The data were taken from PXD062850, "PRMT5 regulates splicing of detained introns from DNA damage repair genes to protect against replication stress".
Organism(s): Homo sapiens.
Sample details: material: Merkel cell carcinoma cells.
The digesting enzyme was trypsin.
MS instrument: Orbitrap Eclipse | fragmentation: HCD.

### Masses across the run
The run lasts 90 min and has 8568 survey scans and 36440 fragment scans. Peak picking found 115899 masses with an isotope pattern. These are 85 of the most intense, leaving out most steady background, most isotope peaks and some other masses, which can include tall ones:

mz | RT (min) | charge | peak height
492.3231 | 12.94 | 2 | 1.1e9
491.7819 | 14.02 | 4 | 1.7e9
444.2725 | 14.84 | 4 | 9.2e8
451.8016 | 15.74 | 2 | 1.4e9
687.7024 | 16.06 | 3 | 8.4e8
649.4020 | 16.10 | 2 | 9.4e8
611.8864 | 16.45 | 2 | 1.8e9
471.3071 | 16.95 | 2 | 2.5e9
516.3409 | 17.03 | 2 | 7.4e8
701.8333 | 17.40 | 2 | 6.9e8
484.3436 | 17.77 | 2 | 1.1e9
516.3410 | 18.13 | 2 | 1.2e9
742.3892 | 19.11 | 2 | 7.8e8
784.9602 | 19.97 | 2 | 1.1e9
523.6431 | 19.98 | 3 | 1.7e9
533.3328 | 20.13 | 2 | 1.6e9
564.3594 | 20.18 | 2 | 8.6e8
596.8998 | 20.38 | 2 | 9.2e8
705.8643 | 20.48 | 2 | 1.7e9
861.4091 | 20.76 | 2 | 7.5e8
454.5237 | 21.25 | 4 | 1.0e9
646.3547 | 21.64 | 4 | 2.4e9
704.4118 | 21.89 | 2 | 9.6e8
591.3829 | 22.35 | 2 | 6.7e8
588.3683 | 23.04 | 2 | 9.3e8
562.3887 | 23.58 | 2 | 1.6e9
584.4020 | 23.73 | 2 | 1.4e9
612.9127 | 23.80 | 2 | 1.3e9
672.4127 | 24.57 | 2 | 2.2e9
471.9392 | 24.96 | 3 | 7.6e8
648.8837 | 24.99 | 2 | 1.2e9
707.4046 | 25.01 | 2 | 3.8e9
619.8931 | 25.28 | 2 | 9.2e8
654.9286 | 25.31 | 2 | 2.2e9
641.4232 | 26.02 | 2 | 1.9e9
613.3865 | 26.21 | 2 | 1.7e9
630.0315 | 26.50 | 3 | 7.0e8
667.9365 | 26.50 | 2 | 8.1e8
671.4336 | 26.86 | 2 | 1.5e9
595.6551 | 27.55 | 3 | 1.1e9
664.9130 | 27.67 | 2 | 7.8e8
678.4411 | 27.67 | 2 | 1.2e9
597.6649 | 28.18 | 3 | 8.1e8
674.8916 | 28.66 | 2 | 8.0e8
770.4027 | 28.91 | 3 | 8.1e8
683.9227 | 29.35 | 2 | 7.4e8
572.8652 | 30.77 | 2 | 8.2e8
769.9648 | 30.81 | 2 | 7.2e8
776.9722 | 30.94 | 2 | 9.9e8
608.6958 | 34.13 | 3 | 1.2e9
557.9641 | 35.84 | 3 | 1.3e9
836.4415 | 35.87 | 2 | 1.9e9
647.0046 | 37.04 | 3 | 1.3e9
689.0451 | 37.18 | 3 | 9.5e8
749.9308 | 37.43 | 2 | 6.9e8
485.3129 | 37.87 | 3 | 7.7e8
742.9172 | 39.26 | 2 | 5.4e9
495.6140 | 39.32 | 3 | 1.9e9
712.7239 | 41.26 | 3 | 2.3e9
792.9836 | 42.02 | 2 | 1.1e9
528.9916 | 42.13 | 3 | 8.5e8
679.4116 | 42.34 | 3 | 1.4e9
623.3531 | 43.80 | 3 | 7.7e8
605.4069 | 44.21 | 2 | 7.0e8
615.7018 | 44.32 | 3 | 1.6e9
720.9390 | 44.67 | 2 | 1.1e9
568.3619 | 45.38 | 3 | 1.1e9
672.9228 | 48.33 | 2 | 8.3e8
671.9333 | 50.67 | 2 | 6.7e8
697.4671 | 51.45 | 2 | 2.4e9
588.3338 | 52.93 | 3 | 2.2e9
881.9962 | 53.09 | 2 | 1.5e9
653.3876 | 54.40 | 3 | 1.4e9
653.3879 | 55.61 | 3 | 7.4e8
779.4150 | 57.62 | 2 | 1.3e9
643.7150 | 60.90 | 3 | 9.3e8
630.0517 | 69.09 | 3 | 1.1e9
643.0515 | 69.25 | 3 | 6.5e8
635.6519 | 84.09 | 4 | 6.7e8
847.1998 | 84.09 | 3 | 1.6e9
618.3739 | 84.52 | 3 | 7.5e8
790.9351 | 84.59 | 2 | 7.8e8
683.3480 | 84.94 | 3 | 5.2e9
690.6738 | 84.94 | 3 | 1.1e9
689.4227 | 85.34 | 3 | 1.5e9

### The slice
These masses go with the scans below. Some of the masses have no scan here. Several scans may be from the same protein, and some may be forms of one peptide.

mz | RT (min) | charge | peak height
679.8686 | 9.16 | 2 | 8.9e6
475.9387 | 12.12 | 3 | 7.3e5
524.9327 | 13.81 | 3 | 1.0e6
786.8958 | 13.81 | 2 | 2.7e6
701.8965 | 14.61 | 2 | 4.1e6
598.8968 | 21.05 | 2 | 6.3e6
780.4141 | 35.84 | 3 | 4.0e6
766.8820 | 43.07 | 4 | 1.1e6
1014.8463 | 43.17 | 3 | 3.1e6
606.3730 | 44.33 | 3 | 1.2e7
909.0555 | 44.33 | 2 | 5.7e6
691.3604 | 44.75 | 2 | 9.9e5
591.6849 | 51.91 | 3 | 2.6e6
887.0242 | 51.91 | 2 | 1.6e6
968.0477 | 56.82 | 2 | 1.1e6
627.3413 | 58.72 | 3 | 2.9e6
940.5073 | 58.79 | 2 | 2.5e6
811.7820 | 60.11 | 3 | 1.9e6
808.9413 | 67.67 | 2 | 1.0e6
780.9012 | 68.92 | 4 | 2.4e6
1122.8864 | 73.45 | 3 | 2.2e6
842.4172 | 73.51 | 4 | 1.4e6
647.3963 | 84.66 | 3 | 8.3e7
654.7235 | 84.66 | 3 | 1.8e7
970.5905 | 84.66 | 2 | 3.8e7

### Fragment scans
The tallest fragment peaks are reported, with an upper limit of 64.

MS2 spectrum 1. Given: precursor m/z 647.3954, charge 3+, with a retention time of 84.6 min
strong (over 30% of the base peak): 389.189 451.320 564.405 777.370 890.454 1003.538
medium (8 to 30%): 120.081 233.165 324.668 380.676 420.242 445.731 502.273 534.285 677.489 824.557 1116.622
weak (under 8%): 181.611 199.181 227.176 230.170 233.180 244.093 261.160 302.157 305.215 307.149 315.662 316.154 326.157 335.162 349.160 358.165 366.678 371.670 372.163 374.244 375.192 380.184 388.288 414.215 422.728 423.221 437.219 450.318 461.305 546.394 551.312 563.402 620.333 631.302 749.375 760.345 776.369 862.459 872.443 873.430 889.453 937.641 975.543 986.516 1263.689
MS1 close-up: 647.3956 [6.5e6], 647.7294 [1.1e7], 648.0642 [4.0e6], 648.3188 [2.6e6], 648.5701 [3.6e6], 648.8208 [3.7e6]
Candidate: (+304.21)-DNNELLLFILK(+304.21)
Confidence: 99%
Runners-up: none
From: DNA replication licensing factor MCM2 (MCM2, P49736)
Peak identities: b4 (777.37) | b5 (890.45) | y1 (451.32) | y2 (564.41) | b6 (1003.54) | y3 (677.49) | immonium F (120.08) | y4 (824.56) | LF-CO internal (233.17) | b2 (534.29) | b1 (420.24) | b7 (1116.62) | LF internal (261.16) | tag ion (305.22) | a4 (749.38) | a5 (862.46) | LL-CO internal (199.18) | LL internal (227.18) | y5 (937.64) | b5-NH3 (873.43) | a6 (975.54) | b4-NH3 (760.35) | LLF internal (374.24) | b6-NH3 (986.52) | b5-H2O (872.44) | b8 (1263.69) | NE internal (244.09) | a3 (620.33) | b3-NH3 (631.30) | y2-H2O (546.39)

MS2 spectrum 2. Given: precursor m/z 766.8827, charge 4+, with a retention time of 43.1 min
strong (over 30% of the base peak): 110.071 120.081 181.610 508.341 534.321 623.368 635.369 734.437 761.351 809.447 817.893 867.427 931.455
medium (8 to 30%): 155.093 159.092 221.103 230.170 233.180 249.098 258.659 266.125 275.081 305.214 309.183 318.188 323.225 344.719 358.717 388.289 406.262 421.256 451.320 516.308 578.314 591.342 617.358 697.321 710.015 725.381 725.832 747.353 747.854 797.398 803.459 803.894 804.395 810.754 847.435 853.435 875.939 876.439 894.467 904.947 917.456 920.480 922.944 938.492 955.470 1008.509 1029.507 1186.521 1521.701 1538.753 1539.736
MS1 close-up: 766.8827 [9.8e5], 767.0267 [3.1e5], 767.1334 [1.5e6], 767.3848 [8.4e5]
Candidate: (+304.21)-TQTVC(+57.02)NFTDGALVQHQEWDGK(+304.21) and a sodium ion in place of a proton (+21.982 Da), position not fixed by the fragments
Confidence: 90%
Runners-up: none
From: Fatty acid-binding protein 5 (FABP5, Q01469) (or a close relative)
Peak identities: immonium H (110.07) | y2 (508.34) | b3 (635.37) | b4 (734.44) | b2 (534.32) | y3 (623.37) | immonium F (120.08) | y4 (809.45) | y5 (938.49) | b1 (406.26) | y1 (451.32) | QH internal (266.13) | tag ion (305.21) | b3-H2O (617.36) | b6 (1008.51) | C(+57.02)N internal (275.08) | b5 (894.47) | y14²⁺ (955.47) | immonium W (159.09) | y13²⁺ (904.95) | b11 (1521.70) | y5-H2O (920.48) | b2-H2O (516.31)

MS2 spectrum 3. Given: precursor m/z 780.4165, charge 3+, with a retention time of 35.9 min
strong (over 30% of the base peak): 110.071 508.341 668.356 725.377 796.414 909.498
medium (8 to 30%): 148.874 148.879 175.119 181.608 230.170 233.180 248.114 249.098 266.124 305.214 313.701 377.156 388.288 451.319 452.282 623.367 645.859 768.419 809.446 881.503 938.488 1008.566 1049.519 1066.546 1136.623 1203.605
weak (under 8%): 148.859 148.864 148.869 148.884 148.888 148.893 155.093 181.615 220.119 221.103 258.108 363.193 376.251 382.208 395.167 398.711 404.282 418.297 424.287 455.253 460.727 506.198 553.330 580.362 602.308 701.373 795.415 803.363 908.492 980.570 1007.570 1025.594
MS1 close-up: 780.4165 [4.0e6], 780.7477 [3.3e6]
Against scan 2, this peptide measures about 725.27 Da lighter. Shared peaks include that scan's y1, y2, y3, y4 and y5. Moved by the same mass: scan 2's b11 to 796.41 (b5 here).
Candidate: (+304.21)-FTDGALVQHQEWDGK(+304.21)
Confidence: 99%
Runners-up: none
From: Fatty acid-binding protein 5 (FABP5, Q01469) (or a close relative)
Peak identities: b5 (796.41) | b6 (909.50) | y2 (508.34) | immonium H (110.07) | b4 (725.38) | b3 (668.36) | b7 (1008.57) | tag ion (305.21) | y3 (623.37) | b8 (1136.62) | y1 (451.32) | y4 (809.45) | a5 (768.42) | b1 (452.28) | y5 (938.49) | QH internal (266.12) | y6 (1066.55) | HQE-H2O internal (377.16) | y6-NH3 (1049.52) | a6 (881.50) | y7 (1203.61) | y7²⁺ (602.31) | b2 (553.33) | a1 (424.29) | QE internal (258.11) | b10²⁺ (701.37) | HQE internal (395.17) | a7 (980.57)

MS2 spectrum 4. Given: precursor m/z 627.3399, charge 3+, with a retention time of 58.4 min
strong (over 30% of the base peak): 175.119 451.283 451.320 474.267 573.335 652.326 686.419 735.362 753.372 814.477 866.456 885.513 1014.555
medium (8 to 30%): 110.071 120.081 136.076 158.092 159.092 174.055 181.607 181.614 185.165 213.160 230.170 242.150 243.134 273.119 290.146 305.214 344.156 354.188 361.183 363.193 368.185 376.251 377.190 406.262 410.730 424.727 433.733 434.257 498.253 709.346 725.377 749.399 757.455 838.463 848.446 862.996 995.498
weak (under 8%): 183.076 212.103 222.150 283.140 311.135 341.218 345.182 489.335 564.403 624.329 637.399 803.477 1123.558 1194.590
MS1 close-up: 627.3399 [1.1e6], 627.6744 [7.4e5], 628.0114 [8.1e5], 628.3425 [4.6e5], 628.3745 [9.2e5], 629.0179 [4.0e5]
Candidate: (+304.21)-EW(+31.99)TLEAGALVLADR
Confidence: 90%
Runners-up: none
From: DNA replication licensing factor MCM2 (MCM2, P49736)
Peak identities: b3 (753.37) | y1 (175.12) | y8 (814.48) | y9 (885.51) | y5 (573.34) | b4 (866.46) | b2 (652.33) | y4 (474.27) | b3-H2O (735.36) | y6 (686.42) | y10 (1014.56) | b1 (434.26) | a3 (725.38) | y3 (361.18) | b5 (995.50) | tag ion (305.21) | y7 (757.46) | a4 (838.46) | y2-NH3 (273.12) | immonium W (159.09) | LV internal (213.16) | GAL internal (242.15) | LE internal (243.13) | a1 (406.26) | LV-CO internal (185.17) | y1-NH3 (158.09) | y2 (290.15) | y3-NH3 (344.16) | b4-H2O (848.45) | GALV internal (341.22) | a2 (624.33) | b8 (1194.59) | b7 (1123.56)

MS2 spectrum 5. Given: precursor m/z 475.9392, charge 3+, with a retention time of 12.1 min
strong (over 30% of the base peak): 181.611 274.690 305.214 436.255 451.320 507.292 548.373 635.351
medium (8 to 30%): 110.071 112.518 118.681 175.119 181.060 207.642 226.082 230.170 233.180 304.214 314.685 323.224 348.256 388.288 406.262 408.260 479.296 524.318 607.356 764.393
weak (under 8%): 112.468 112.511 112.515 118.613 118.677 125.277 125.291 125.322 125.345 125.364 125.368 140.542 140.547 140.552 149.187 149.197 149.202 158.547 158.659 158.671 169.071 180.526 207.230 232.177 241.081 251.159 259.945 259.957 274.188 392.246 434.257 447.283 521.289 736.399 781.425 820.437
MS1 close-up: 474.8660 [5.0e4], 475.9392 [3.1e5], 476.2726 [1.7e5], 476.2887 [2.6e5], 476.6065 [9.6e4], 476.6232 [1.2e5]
Candidate: (+304.21)-MAQENPK(+304.21)
Confidence: 95%
Runners-up: none
From: Transcription factor SOX-2 (SOX2, P48431) (or a close relative)
Peak identities: y2 (548.37) | b1 (436.26) | b2 (507.29) | y1 (451.32) | b3 (635.35) | y2²⁺ (274.69) | tag ion (305.21) | a1 (408.26) | b4 (764.39) | a3 (607.36) | a2 (479.30) | a4 (736.40)

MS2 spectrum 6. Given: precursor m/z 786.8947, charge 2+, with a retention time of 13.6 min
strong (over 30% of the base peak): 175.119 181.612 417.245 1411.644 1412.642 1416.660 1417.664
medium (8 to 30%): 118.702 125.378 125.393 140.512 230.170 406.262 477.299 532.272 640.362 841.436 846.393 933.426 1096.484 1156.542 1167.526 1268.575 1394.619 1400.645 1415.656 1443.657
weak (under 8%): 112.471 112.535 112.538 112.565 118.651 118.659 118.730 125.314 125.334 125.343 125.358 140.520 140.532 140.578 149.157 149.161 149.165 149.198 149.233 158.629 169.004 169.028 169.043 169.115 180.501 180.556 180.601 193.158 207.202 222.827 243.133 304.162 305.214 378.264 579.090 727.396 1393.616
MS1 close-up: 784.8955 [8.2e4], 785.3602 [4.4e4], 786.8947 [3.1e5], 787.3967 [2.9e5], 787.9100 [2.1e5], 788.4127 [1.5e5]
Candidate: (+304.21)-TAYSGGAEDLER
Confidence: 99%
Runners-up: none
From: RNA-binding motif protein, X-linked 2 (RBMX2, Q9Y388)
Peak identities: y3 (417.25) | y1 (175.12) | y11 (1167.53) | b1 (406.26) | b9 (1156.54) | b3 (640.36) | y9 (933.43) | b6 (841.44) | b2 (477.30) | y4 (532.27) | y8 (846.39) | y10 (1096.48) | y2 (304.16) | a1 (378.26) | b4 (727.40) | tag ion (305.21)

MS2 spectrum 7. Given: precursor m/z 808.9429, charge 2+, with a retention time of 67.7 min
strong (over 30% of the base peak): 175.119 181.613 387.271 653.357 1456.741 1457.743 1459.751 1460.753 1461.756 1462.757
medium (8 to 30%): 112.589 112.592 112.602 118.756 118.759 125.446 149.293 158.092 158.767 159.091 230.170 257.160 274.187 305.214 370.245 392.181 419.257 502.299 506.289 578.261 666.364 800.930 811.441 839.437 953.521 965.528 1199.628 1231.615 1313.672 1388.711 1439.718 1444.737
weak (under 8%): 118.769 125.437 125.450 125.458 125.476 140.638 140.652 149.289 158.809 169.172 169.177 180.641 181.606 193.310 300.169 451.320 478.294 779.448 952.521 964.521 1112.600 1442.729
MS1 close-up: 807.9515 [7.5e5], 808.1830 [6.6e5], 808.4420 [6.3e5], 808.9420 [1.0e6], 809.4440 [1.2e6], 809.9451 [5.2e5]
Candidate: (+304.21)-NSFWIYDIVR
Confidence: 99%
Runners-up: none
From: Muskelin (MKLN1, Q9UL63)
Peak identities: y3 (387.27) | y1 (175.12) | b3 (653.36) | b4 (839.44) | immonium W (159.09) | b2 (506.29) | b1 (419.26) | IYD internal (392.18) | y2 (274.19) | tag ion (305.21) | a4 (811.44) | y1-NH3 (158.09) | WIYD internal (578.26) | y2-NH3 (257.16) | y3-NH3 (370.25) | y4 (502.30) | y7 (964.52) | a2 (478.29) | b5 (952.52)

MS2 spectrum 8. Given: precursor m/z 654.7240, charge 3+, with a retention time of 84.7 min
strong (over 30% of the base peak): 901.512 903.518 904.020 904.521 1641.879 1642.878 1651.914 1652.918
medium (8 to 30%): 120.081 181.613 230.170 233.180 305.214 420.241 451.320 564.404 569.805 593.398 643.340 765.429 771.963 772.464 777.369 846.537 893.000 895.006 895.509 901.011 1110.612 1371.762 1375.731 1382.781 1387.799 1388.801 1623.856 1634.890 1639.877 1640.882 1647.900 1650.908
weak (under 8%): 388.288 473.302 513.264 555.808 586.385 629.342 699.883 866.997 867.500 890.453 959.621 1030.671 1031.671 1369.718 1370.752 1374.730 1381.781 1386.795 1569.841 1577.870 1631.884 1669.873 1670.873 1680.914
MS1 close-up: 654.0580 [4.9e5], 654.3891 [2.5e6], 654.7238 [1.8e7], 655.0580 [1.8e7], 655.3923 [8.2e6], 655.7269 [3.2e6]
Candidate: unassigned

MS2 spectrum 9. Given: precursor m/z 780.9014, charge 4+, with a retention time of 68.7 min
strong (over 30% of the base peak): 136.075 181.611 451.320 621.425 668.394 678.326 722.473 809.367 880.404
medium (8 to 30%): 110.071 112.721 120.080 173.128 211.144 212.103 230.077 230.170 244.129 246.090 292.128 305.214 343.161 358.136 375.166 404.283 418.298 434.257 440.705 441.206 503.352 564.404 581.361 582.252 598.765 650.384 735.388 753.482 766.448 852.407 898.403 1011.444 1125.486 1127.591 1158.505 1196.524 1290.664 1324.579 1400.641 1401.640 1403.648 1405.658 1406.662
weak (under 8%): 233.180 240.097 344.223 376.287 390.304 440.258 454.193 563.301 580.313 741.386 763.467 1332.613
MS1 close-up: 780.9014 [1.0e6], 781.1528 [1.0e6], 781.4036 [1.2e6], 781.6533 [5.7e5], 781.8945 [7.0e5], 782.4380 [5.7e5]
Candidate: (+304.21)-EEDMAMNAQQDNILYQTVTGLK(+304.21)
Confidence: 99%
Runners-up: none
From: Serine/threonine-protein kinase RIO1 (RIOK1, Q9BRS2)
Peak identities: b5 (880.40) | y1 (451.32) | b3 (678.33) | y4 (722.47) | b4 (809.37) | y3 (621.43) | immonium Y (136.08) | b6 (1011.44) | tag ion (305.21) | y2 (564.40) | b7 (1125.49) | b8 (1196.52) | QDN internal (358.14) | DNI internal (343.16) | MN internal (246.09) | b1 (434.26) | YQ internal (292.13) | DN internal (230.08) | a5 (852.41) | b9 (1324.58) | b2 (563.30)

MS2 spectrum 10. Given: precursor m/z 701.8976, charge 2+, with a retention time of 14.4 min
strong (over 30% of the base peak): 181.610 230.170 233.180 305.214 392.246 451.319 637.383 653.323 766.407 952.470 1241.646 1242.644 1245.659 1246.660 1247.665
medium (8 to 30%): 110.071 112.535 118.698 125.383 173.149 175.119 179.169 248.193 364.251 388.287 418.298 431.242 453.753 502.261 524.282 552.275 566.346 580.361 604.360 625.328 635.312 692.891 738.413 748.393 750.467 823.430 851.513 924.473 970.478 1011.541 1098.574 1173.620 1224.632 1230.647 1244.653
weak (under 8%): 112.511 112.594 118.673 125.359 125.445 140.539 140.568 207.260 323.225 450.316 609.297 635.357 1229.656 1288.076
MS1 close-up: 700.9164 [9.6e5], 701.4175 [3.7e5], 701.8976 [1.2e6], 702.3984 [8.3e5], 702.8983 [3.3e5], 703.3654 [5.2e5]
Candidate: (+304.21)-SC(+57.02)TLGEK(+304.21)
Confidence: 99%
Runners-up: none
From: Fatty acid-binding protein 5 (FABP5, Q01469)
Peak identities: y1 (451.32) | y3 (637.38) | b4 (766.41) | tag ion (305.21) | b3 (653.32) | b1 (392.25) | b6 (952.47) | y2 (580.36) | b2 (552.28) | b5 (823.43) | a4 (738.41) | y4 (750.47) | a3 (625.33) | y6 (1011.54) | y5 (851.51) | a1 (364.25) | a2 (524.28) | b3-H2O (635.31) | a6 (924.47) | b4-H2O (748.39) | parent-H2O²⁺ (692.89)

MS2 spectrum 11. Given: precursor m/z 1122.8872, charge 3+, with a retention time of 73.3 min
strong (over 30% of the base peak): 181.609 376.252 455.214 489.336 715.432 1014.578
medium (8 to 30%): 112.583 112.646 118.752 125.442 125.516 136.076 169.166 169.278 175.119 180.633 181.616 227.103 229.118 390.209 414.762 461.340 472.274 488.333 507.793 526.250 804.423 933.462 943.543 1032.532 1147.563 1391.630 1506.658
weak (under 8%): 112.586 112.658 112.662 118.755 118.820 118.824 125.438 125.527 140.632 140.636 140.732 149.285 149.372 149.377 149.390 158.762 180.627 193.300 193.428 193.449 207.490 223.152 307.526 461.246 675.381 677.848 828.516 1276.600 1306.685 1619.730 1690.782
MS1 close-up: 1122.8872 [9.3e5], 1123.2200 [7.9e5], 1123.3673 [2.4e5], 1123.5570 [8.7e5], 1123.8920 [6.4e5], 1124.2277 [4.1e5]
Candidate: (+304.21)-AIPELDAYEAEGLALDDEDVEELTASQR
Confidence: 99%
Runners-up: none
From: DNA replication licensing factor MCM2 (MCM2, P49736)
Peak identities: b2 (489.34) | b4 (715.43) | b1 (376.25) | PELD internal (455.21) | b7 (1014.58) | immonium Y (136.08) | b6 (943.54) | y9 (1032.53) | y1 (175.12) | PE internal (227.10) | y3 (390.21) | y10 (1147.56) | y8 (933.46) | y13 (1506.66) | y12 (1391.63) | LD internal (229.12) | PELDA internal (526.25) | y7 (804.42) | a2 (461.34) | y11 (1276.60) | b5 (828.52) | y6 (675.38) | b9 (1306.69) | y14 (1619.73) | y15 (1690.78) | y4 (461.25)

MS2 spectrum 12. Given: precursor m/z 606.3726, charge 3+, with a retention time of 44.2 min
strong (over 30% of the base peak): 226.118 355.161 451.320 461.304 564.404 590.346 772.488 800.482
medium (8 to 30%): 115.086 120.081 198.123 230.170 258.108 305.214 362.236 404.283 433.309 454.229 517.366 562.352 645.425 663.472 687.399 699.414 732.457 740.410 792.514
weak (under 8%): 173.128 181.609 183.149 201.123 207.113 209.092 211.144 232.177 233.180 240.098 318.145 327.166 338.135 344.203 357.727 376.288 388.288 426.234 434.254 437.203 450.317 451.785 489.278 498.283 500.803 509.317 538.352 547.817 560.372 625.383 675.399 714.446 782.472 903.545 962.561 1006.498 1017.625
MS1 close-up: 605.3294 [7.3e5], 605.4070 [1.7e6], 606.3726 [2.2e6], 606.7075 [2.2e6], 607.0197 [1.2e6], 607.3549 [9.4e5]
Candidate: (+304.21)-GVEPLPQEVLK(+304.21)
Confidence: 99%
Runners-up: none
From: DNA replication licensing factor MCM2 (MCM2, P49736)
Peak identities: b3 (590.35) | y1 (451.32) | b5 (800.48) | y2 (564.40) | PQ internal (226.12) | PQE internal (355.16) | b2 (461.30) | a5 (772.49) | b4 (687.40) | y3 (663.47) | y4 (792.51) | b1 (362.24) | tag ion (305.21) | PQ-CO internal (198.12) | a2 (433.31) | PQEV internal (454.23) | a3 (562.35) | QE internal (258.11) | PL-CO internal (183.15) | y6 (1017.63) | y5-H2O²⁺ (451.79) | y6²⁺ (509.32) | y5-NH3 (903.55) | y6-NH3²⁺ (500.80) | b5-H2O (782.47) | PL internal (211.14) | QE-H2O internal (240.10)

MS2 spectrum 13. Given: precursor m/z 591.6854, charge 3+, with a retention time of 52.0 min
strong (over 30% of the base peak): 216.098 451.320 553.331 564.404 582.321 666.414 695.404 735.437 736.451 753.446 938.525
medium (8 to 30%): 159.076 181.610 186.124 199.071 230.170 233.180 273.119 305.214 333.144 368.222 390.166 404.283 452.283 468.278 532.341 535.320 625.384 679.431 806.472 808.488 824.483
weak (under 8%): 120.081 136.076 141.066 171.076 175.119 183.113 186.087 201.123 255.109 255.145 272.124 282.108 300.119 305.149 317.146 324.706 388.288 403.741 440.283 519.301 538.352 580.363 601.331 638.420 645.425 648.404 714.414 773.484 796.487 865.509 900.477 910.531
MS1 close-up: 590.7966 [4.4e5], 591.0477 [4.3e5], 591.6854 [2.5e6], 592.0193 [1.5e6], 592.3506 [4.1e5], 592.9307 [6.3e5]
Candidate: (+304.21)-FTLSANVGDLK(+304.21)
Confidence: 99%
Runners-up: none
From: Vacuolar protein sorting-associated protein 16 homolog (VPS16, Q9H269)
Peak identities: y1 (451.32) | y4 (736.45) | b2 (553.33) | b3 (666.41) | b4 (753.45) | b6 (938.53) | b4-H2O (735.44) | y2 (564.40) | b5 (824.48) | b1 (452.28) | tag ion (305.21) | y3 (679.43) | b2-H2O (535.32) | SA internal (159.08) | b5-H2O (806.47) | SAN internal (273.12) | b3-H2O (648.40) | a5 (796.49) | AN internal (186.09) | a3 (638.42) | immonium F (120.08) | LS-H2O internal (183.11) | SAN-H2O internal (255.11) | a6 (910.53) | SA-H2O internal (141.07) | LS internal (201.12) | VGD internal (272.12)

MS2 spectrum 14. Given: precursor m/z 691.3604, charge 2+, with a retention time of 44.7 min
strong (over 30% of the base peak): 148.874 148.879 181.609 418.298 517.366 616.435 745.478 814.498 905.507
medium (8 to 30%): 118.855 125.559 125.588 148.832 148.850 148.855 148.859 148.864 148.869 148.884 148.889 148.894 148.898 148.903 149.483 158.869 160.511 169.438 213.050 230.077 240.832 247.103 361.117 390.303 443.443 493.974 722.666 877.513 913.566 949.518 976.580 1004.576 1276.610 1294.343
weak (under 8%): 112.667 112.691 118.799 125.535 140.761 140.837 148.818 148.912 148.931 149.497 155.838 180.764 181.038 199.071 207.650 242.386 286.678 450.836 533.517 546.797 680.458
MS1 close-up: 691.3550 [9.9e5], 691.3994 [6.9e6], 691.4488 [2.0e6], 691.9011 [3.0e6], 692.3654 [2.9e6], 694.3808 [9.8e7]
Candidate: (+304.21)-LVVEC(+57.02)VMNN
Confidence: 99%
Runners-up: none
From: Fatty acid-binding protein 5 (FABP5, Q01469)
Peak identities: b2 (517.37) | b3 (616.44) | b4 (745.48) | b1 (418.30) | b5 (905.51) | y2 (247.10) | y2-NH3 (230.08) | b6 (1004.58) | a5 (877.51) | a1 (390.30) | y3-NH3 (361.12) | a6 (976.58)

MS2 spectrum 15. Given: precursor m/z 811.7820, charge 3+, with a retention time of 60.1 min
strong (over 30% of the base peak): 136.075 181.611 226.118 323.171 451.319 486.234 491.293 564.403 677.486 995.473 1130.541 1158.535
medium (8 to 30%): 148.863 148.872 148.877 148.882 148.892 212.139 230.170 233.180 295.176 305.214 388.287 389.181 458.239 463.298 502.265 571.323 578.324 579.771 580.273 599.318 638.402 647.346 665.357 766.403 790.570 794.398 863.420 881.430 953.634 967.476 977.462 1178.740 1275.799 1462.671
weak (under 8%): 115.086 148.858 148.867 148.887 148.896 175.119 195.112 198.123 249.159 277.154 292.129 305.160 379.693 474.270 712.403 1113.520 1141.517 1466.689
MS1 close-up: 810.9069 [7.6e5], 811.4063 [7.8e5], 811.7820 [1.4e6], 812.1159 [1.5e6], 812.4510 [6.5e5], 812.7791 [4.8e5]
Candidate: (+304.21)-WSSESNYPPQYLILK(+304.21)
Confidence: 99%
Runners-up: none
From: Muskelin (MKLN1, Q9UL63)
Peak identities: y1 (451.32) | b6 (995.47) | y2 (564.40) | b7 (1158.54) | PPQ internal (323.17) | immonium Y (136.08) | b1 (491.29) | y3 (677.49) | YPPQ internal (486.23) | PQ internal (226.12) | a7 (1130.54) | b4 (794.40) | PPQYL internal (599.32) | y8²⁺ (638.40) | b2 (578.32) | PQY internal (389.18) | b5 (881.43) | y4 (790.57) | tag ion (305.21) | a6 (967.48) | b6-H2O (977.46) | y5 (953.63) | PQYL internal (502.27) | b3 (665.36) | b5-H2O (863.42) | a1 (463.30) | b3-H2O (647.35) | y7 (1178.74) | a4 (766.40) | y8 (1275.80) | YL internal (277.15) | PPQYLI internal (712.40) | b7-NH3 (1141.52) | QY internal (292.13) | PP internal (195.11) | YL-CO internal (249.16) | PQ-CO internal (198.12)

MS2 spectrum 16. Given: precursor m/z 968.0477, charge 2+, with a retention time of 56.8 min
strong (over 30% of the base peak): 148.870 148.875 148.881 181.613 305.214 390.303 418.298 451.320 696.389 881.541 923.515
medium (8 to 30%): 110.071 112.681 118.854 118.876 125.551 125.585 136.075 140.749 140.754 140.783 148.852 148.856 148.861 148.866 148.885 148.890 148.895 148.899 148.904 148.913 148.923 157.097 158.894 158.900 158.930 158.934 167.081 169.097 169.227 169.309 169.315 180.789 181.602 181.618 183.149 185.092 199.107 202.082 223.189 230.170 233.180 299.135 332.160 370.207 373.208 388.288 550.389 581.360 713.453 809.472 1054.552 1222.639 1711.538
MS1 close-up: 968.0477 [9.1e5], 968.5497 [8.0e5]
Candidate: (+304.21)-LYDLNMPAYVK(+304.21)
Confidence: 99%
Runners-up: none
From: SH2/SH3 adapter protein NCK1 (NCK1, P16333)
Peak identities: y1 (451.32) | b1 (418.30) | tag ion (305.21) | b3 (696.39) | b5 (923.52) | y5 (881.54) | a1 (390.30) | b4 (809.47) | PAY internal (332.16) | immonium Y (136.08) | b6 (1054.55) | y3 (713.45) | y2 (550.39) | b2 (581.36) | b8 (1222.64)

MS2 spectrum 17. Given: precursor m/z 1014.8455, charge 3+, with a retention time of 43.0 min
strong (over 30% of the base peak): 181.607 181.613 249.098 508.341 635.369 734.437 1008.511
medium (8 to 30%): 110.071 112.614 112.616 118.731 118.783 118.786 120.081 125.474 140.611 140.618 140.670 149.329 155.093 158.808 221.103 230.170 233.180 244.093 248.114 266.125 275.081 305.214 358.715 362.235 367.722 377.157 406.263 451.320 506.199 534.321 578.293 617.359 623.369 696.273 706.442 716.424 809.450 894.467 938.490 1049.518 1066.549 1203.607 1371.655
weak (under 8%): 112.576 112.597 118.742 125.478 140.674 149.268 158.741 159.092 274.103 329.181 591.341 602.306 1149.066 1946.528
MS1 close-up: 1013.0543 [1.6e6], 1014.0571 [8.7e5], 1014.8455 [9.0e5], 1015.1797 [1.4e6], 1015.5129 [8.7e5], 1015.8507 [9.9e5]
Compared with scan 2, the neutral mass is about 21.99 Da lighter. Recurring here: that scan's b4, b5, b6, y1, y2, y3, y4 and y5.
Candidate: (+304.21)-TQTVC(+57.02)NFTDGALVQHQEWDGK(+304.21)
Confidence: 99%
Runners-up: none
From: Fatty acid-binding protein 5 (FABP5, Q01469) (or a close relative)
Peak identities: y2 (508.34) | b4 (734.44) | b3 (635.37) | b6 (1008.51) | y5 (938.49) | QH internal (266.13) | immonium H (110.07) | b2 (534.32) | y3 (623.37) | tag ion (305.21) | y1 (451.32) | C(+57.02)N internal (275.08) | y4 (809.45) | b5 (894.47) | b1 (406.26) | b3-H2O (617.36) | a4 (706.44) | y6-NH3 (1049.52) | y7 (1203.61) | b4-H2O (716.42) | DGA internal (244.09) | b9 (1371.66) | immonium F (120.08) | y6 (1066.55) | TDG internal (274.10) | y7²⁺ (602.31) | QTV internal (329.18) | immonium W (159.09)

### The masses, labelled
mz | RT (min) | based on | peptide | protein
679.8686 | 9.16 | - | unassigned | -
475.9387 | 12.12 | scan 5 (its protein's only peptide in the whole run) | (+304.21)-MAQENPK(+304.21) | SOX2 (or a close relative) (rests on one peptide)
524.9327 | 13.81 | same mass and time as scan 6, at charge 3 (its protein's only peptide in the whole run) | (+304.21)-TAYSGGAEDLER | RBMX2 (rests on one peptide)
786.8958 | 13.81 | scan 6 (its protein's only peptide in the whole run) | (+304.21)-TAYSGGAEDLER | RBMX2 (rests on one peptide)
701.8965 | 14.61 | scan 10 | (+304.21)-SC(+57.02)TLGEK(+304.21) | FABP5
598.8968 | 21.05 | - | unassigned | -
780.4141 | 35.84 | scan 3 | (+304.21)-FTDGALVQHQEWDGK(+304.21) | FABP5 (or a close relative)
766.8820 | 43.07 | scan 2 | (+304.21)-TQTVC(+57.02)NFTDGALVQHQEWDGK(+304.21), carrying a sodium ion in place of a proton (+21.982 Da) at an undetermined site | FABP5 (or a close relative)
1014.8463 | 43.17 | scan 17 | (+304.21)-TQTVC(+57.02)NFTDGALVQHQEWDGK(+304.21) | FABP5 (or a close relative)
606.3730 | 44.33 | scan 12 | (+304.21)-GVEPLPQEVLK(+304.21) | MCM2
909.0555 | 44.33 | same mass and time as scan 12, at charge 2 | (+304.21)-GVEPLPQEVLK(+304.21) | MCM2
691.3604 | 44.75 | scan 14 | (+304.21)-LVVEC(+57.02)VMNN | FABP5
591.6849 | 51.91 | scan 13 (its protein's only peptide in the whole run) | (+304.21)-FTLSANVGDLK(+304.21) | VPS16 (rests on one peptide)
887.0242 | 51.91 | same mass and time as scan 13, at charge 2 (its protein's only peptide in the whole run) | (+304.21)-FTLSANVGDLK(+304.21) | VPS16 (rests on one peptide)
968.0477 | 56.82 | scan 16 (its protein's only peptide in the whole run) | (+304.21)-LYDLNMPAYVK(+304.21) | NCK1 (rests on one peptide)
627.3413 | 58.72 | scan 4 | (+304.21)-EW(+31.99)TLEAGALVLADR | MCM2
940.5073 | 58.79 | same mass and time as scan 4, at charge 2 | (+304.21)-EW(+31.99)TLEAGALVLADR | MCM2
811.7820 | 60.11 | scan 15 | (+304.21)-WSSESNYPPQYLILK(+304.21) | MKLN1
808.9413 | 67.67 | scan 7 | (+304.21)-NSFWIYDIVR | MKLN1
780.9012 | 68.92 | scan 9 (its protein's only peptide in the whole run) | (+304.21)-EEDMAMNAQQDNILYQTVTGLK(+304.21) | RIOK1 (rests on one peptide)
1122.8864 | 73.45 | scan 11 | (+304.21)-AIPELDAYEAEGLALDDEDVEELTASQR | MCM2
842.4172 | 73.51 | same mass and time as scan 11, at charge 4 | (+304.21)-AIPELDAYEAEGLALDDEDVEELTASQR | MCM2
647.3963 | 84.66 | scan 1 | (+304.21)-DNNELLLFILK(+304.21) | MCM2
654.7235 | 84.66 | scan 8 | unassigned | -
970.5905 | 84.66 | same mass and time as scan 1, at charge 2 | (+304.21)-DNNELLLFILK(+304.21) | MCM2

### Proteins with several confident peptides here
- Scans 1, 4, 11 and 12: 4 peptides of DNA replication licensing factor MCM2 (MCM2, P49736). These scans cover residues 83-110, 568-581, 711-721 and 827-837 of its 904 residues.
- Scans 2, 3, 10, 14 and 17: 4 peptides of Fatty acid-binding protein 5 (FABP5, Q01469). These scans cover residues 66-72, 83-103 and 116-124 of its 135 residues. 2 of the peptides could also come from a close relative.
- Scans 7 and 15: 2 peptides of Muskelin (MKLN1, Q9UL63). These scans cover residues 47-61 and 546-555 of its 735 residues.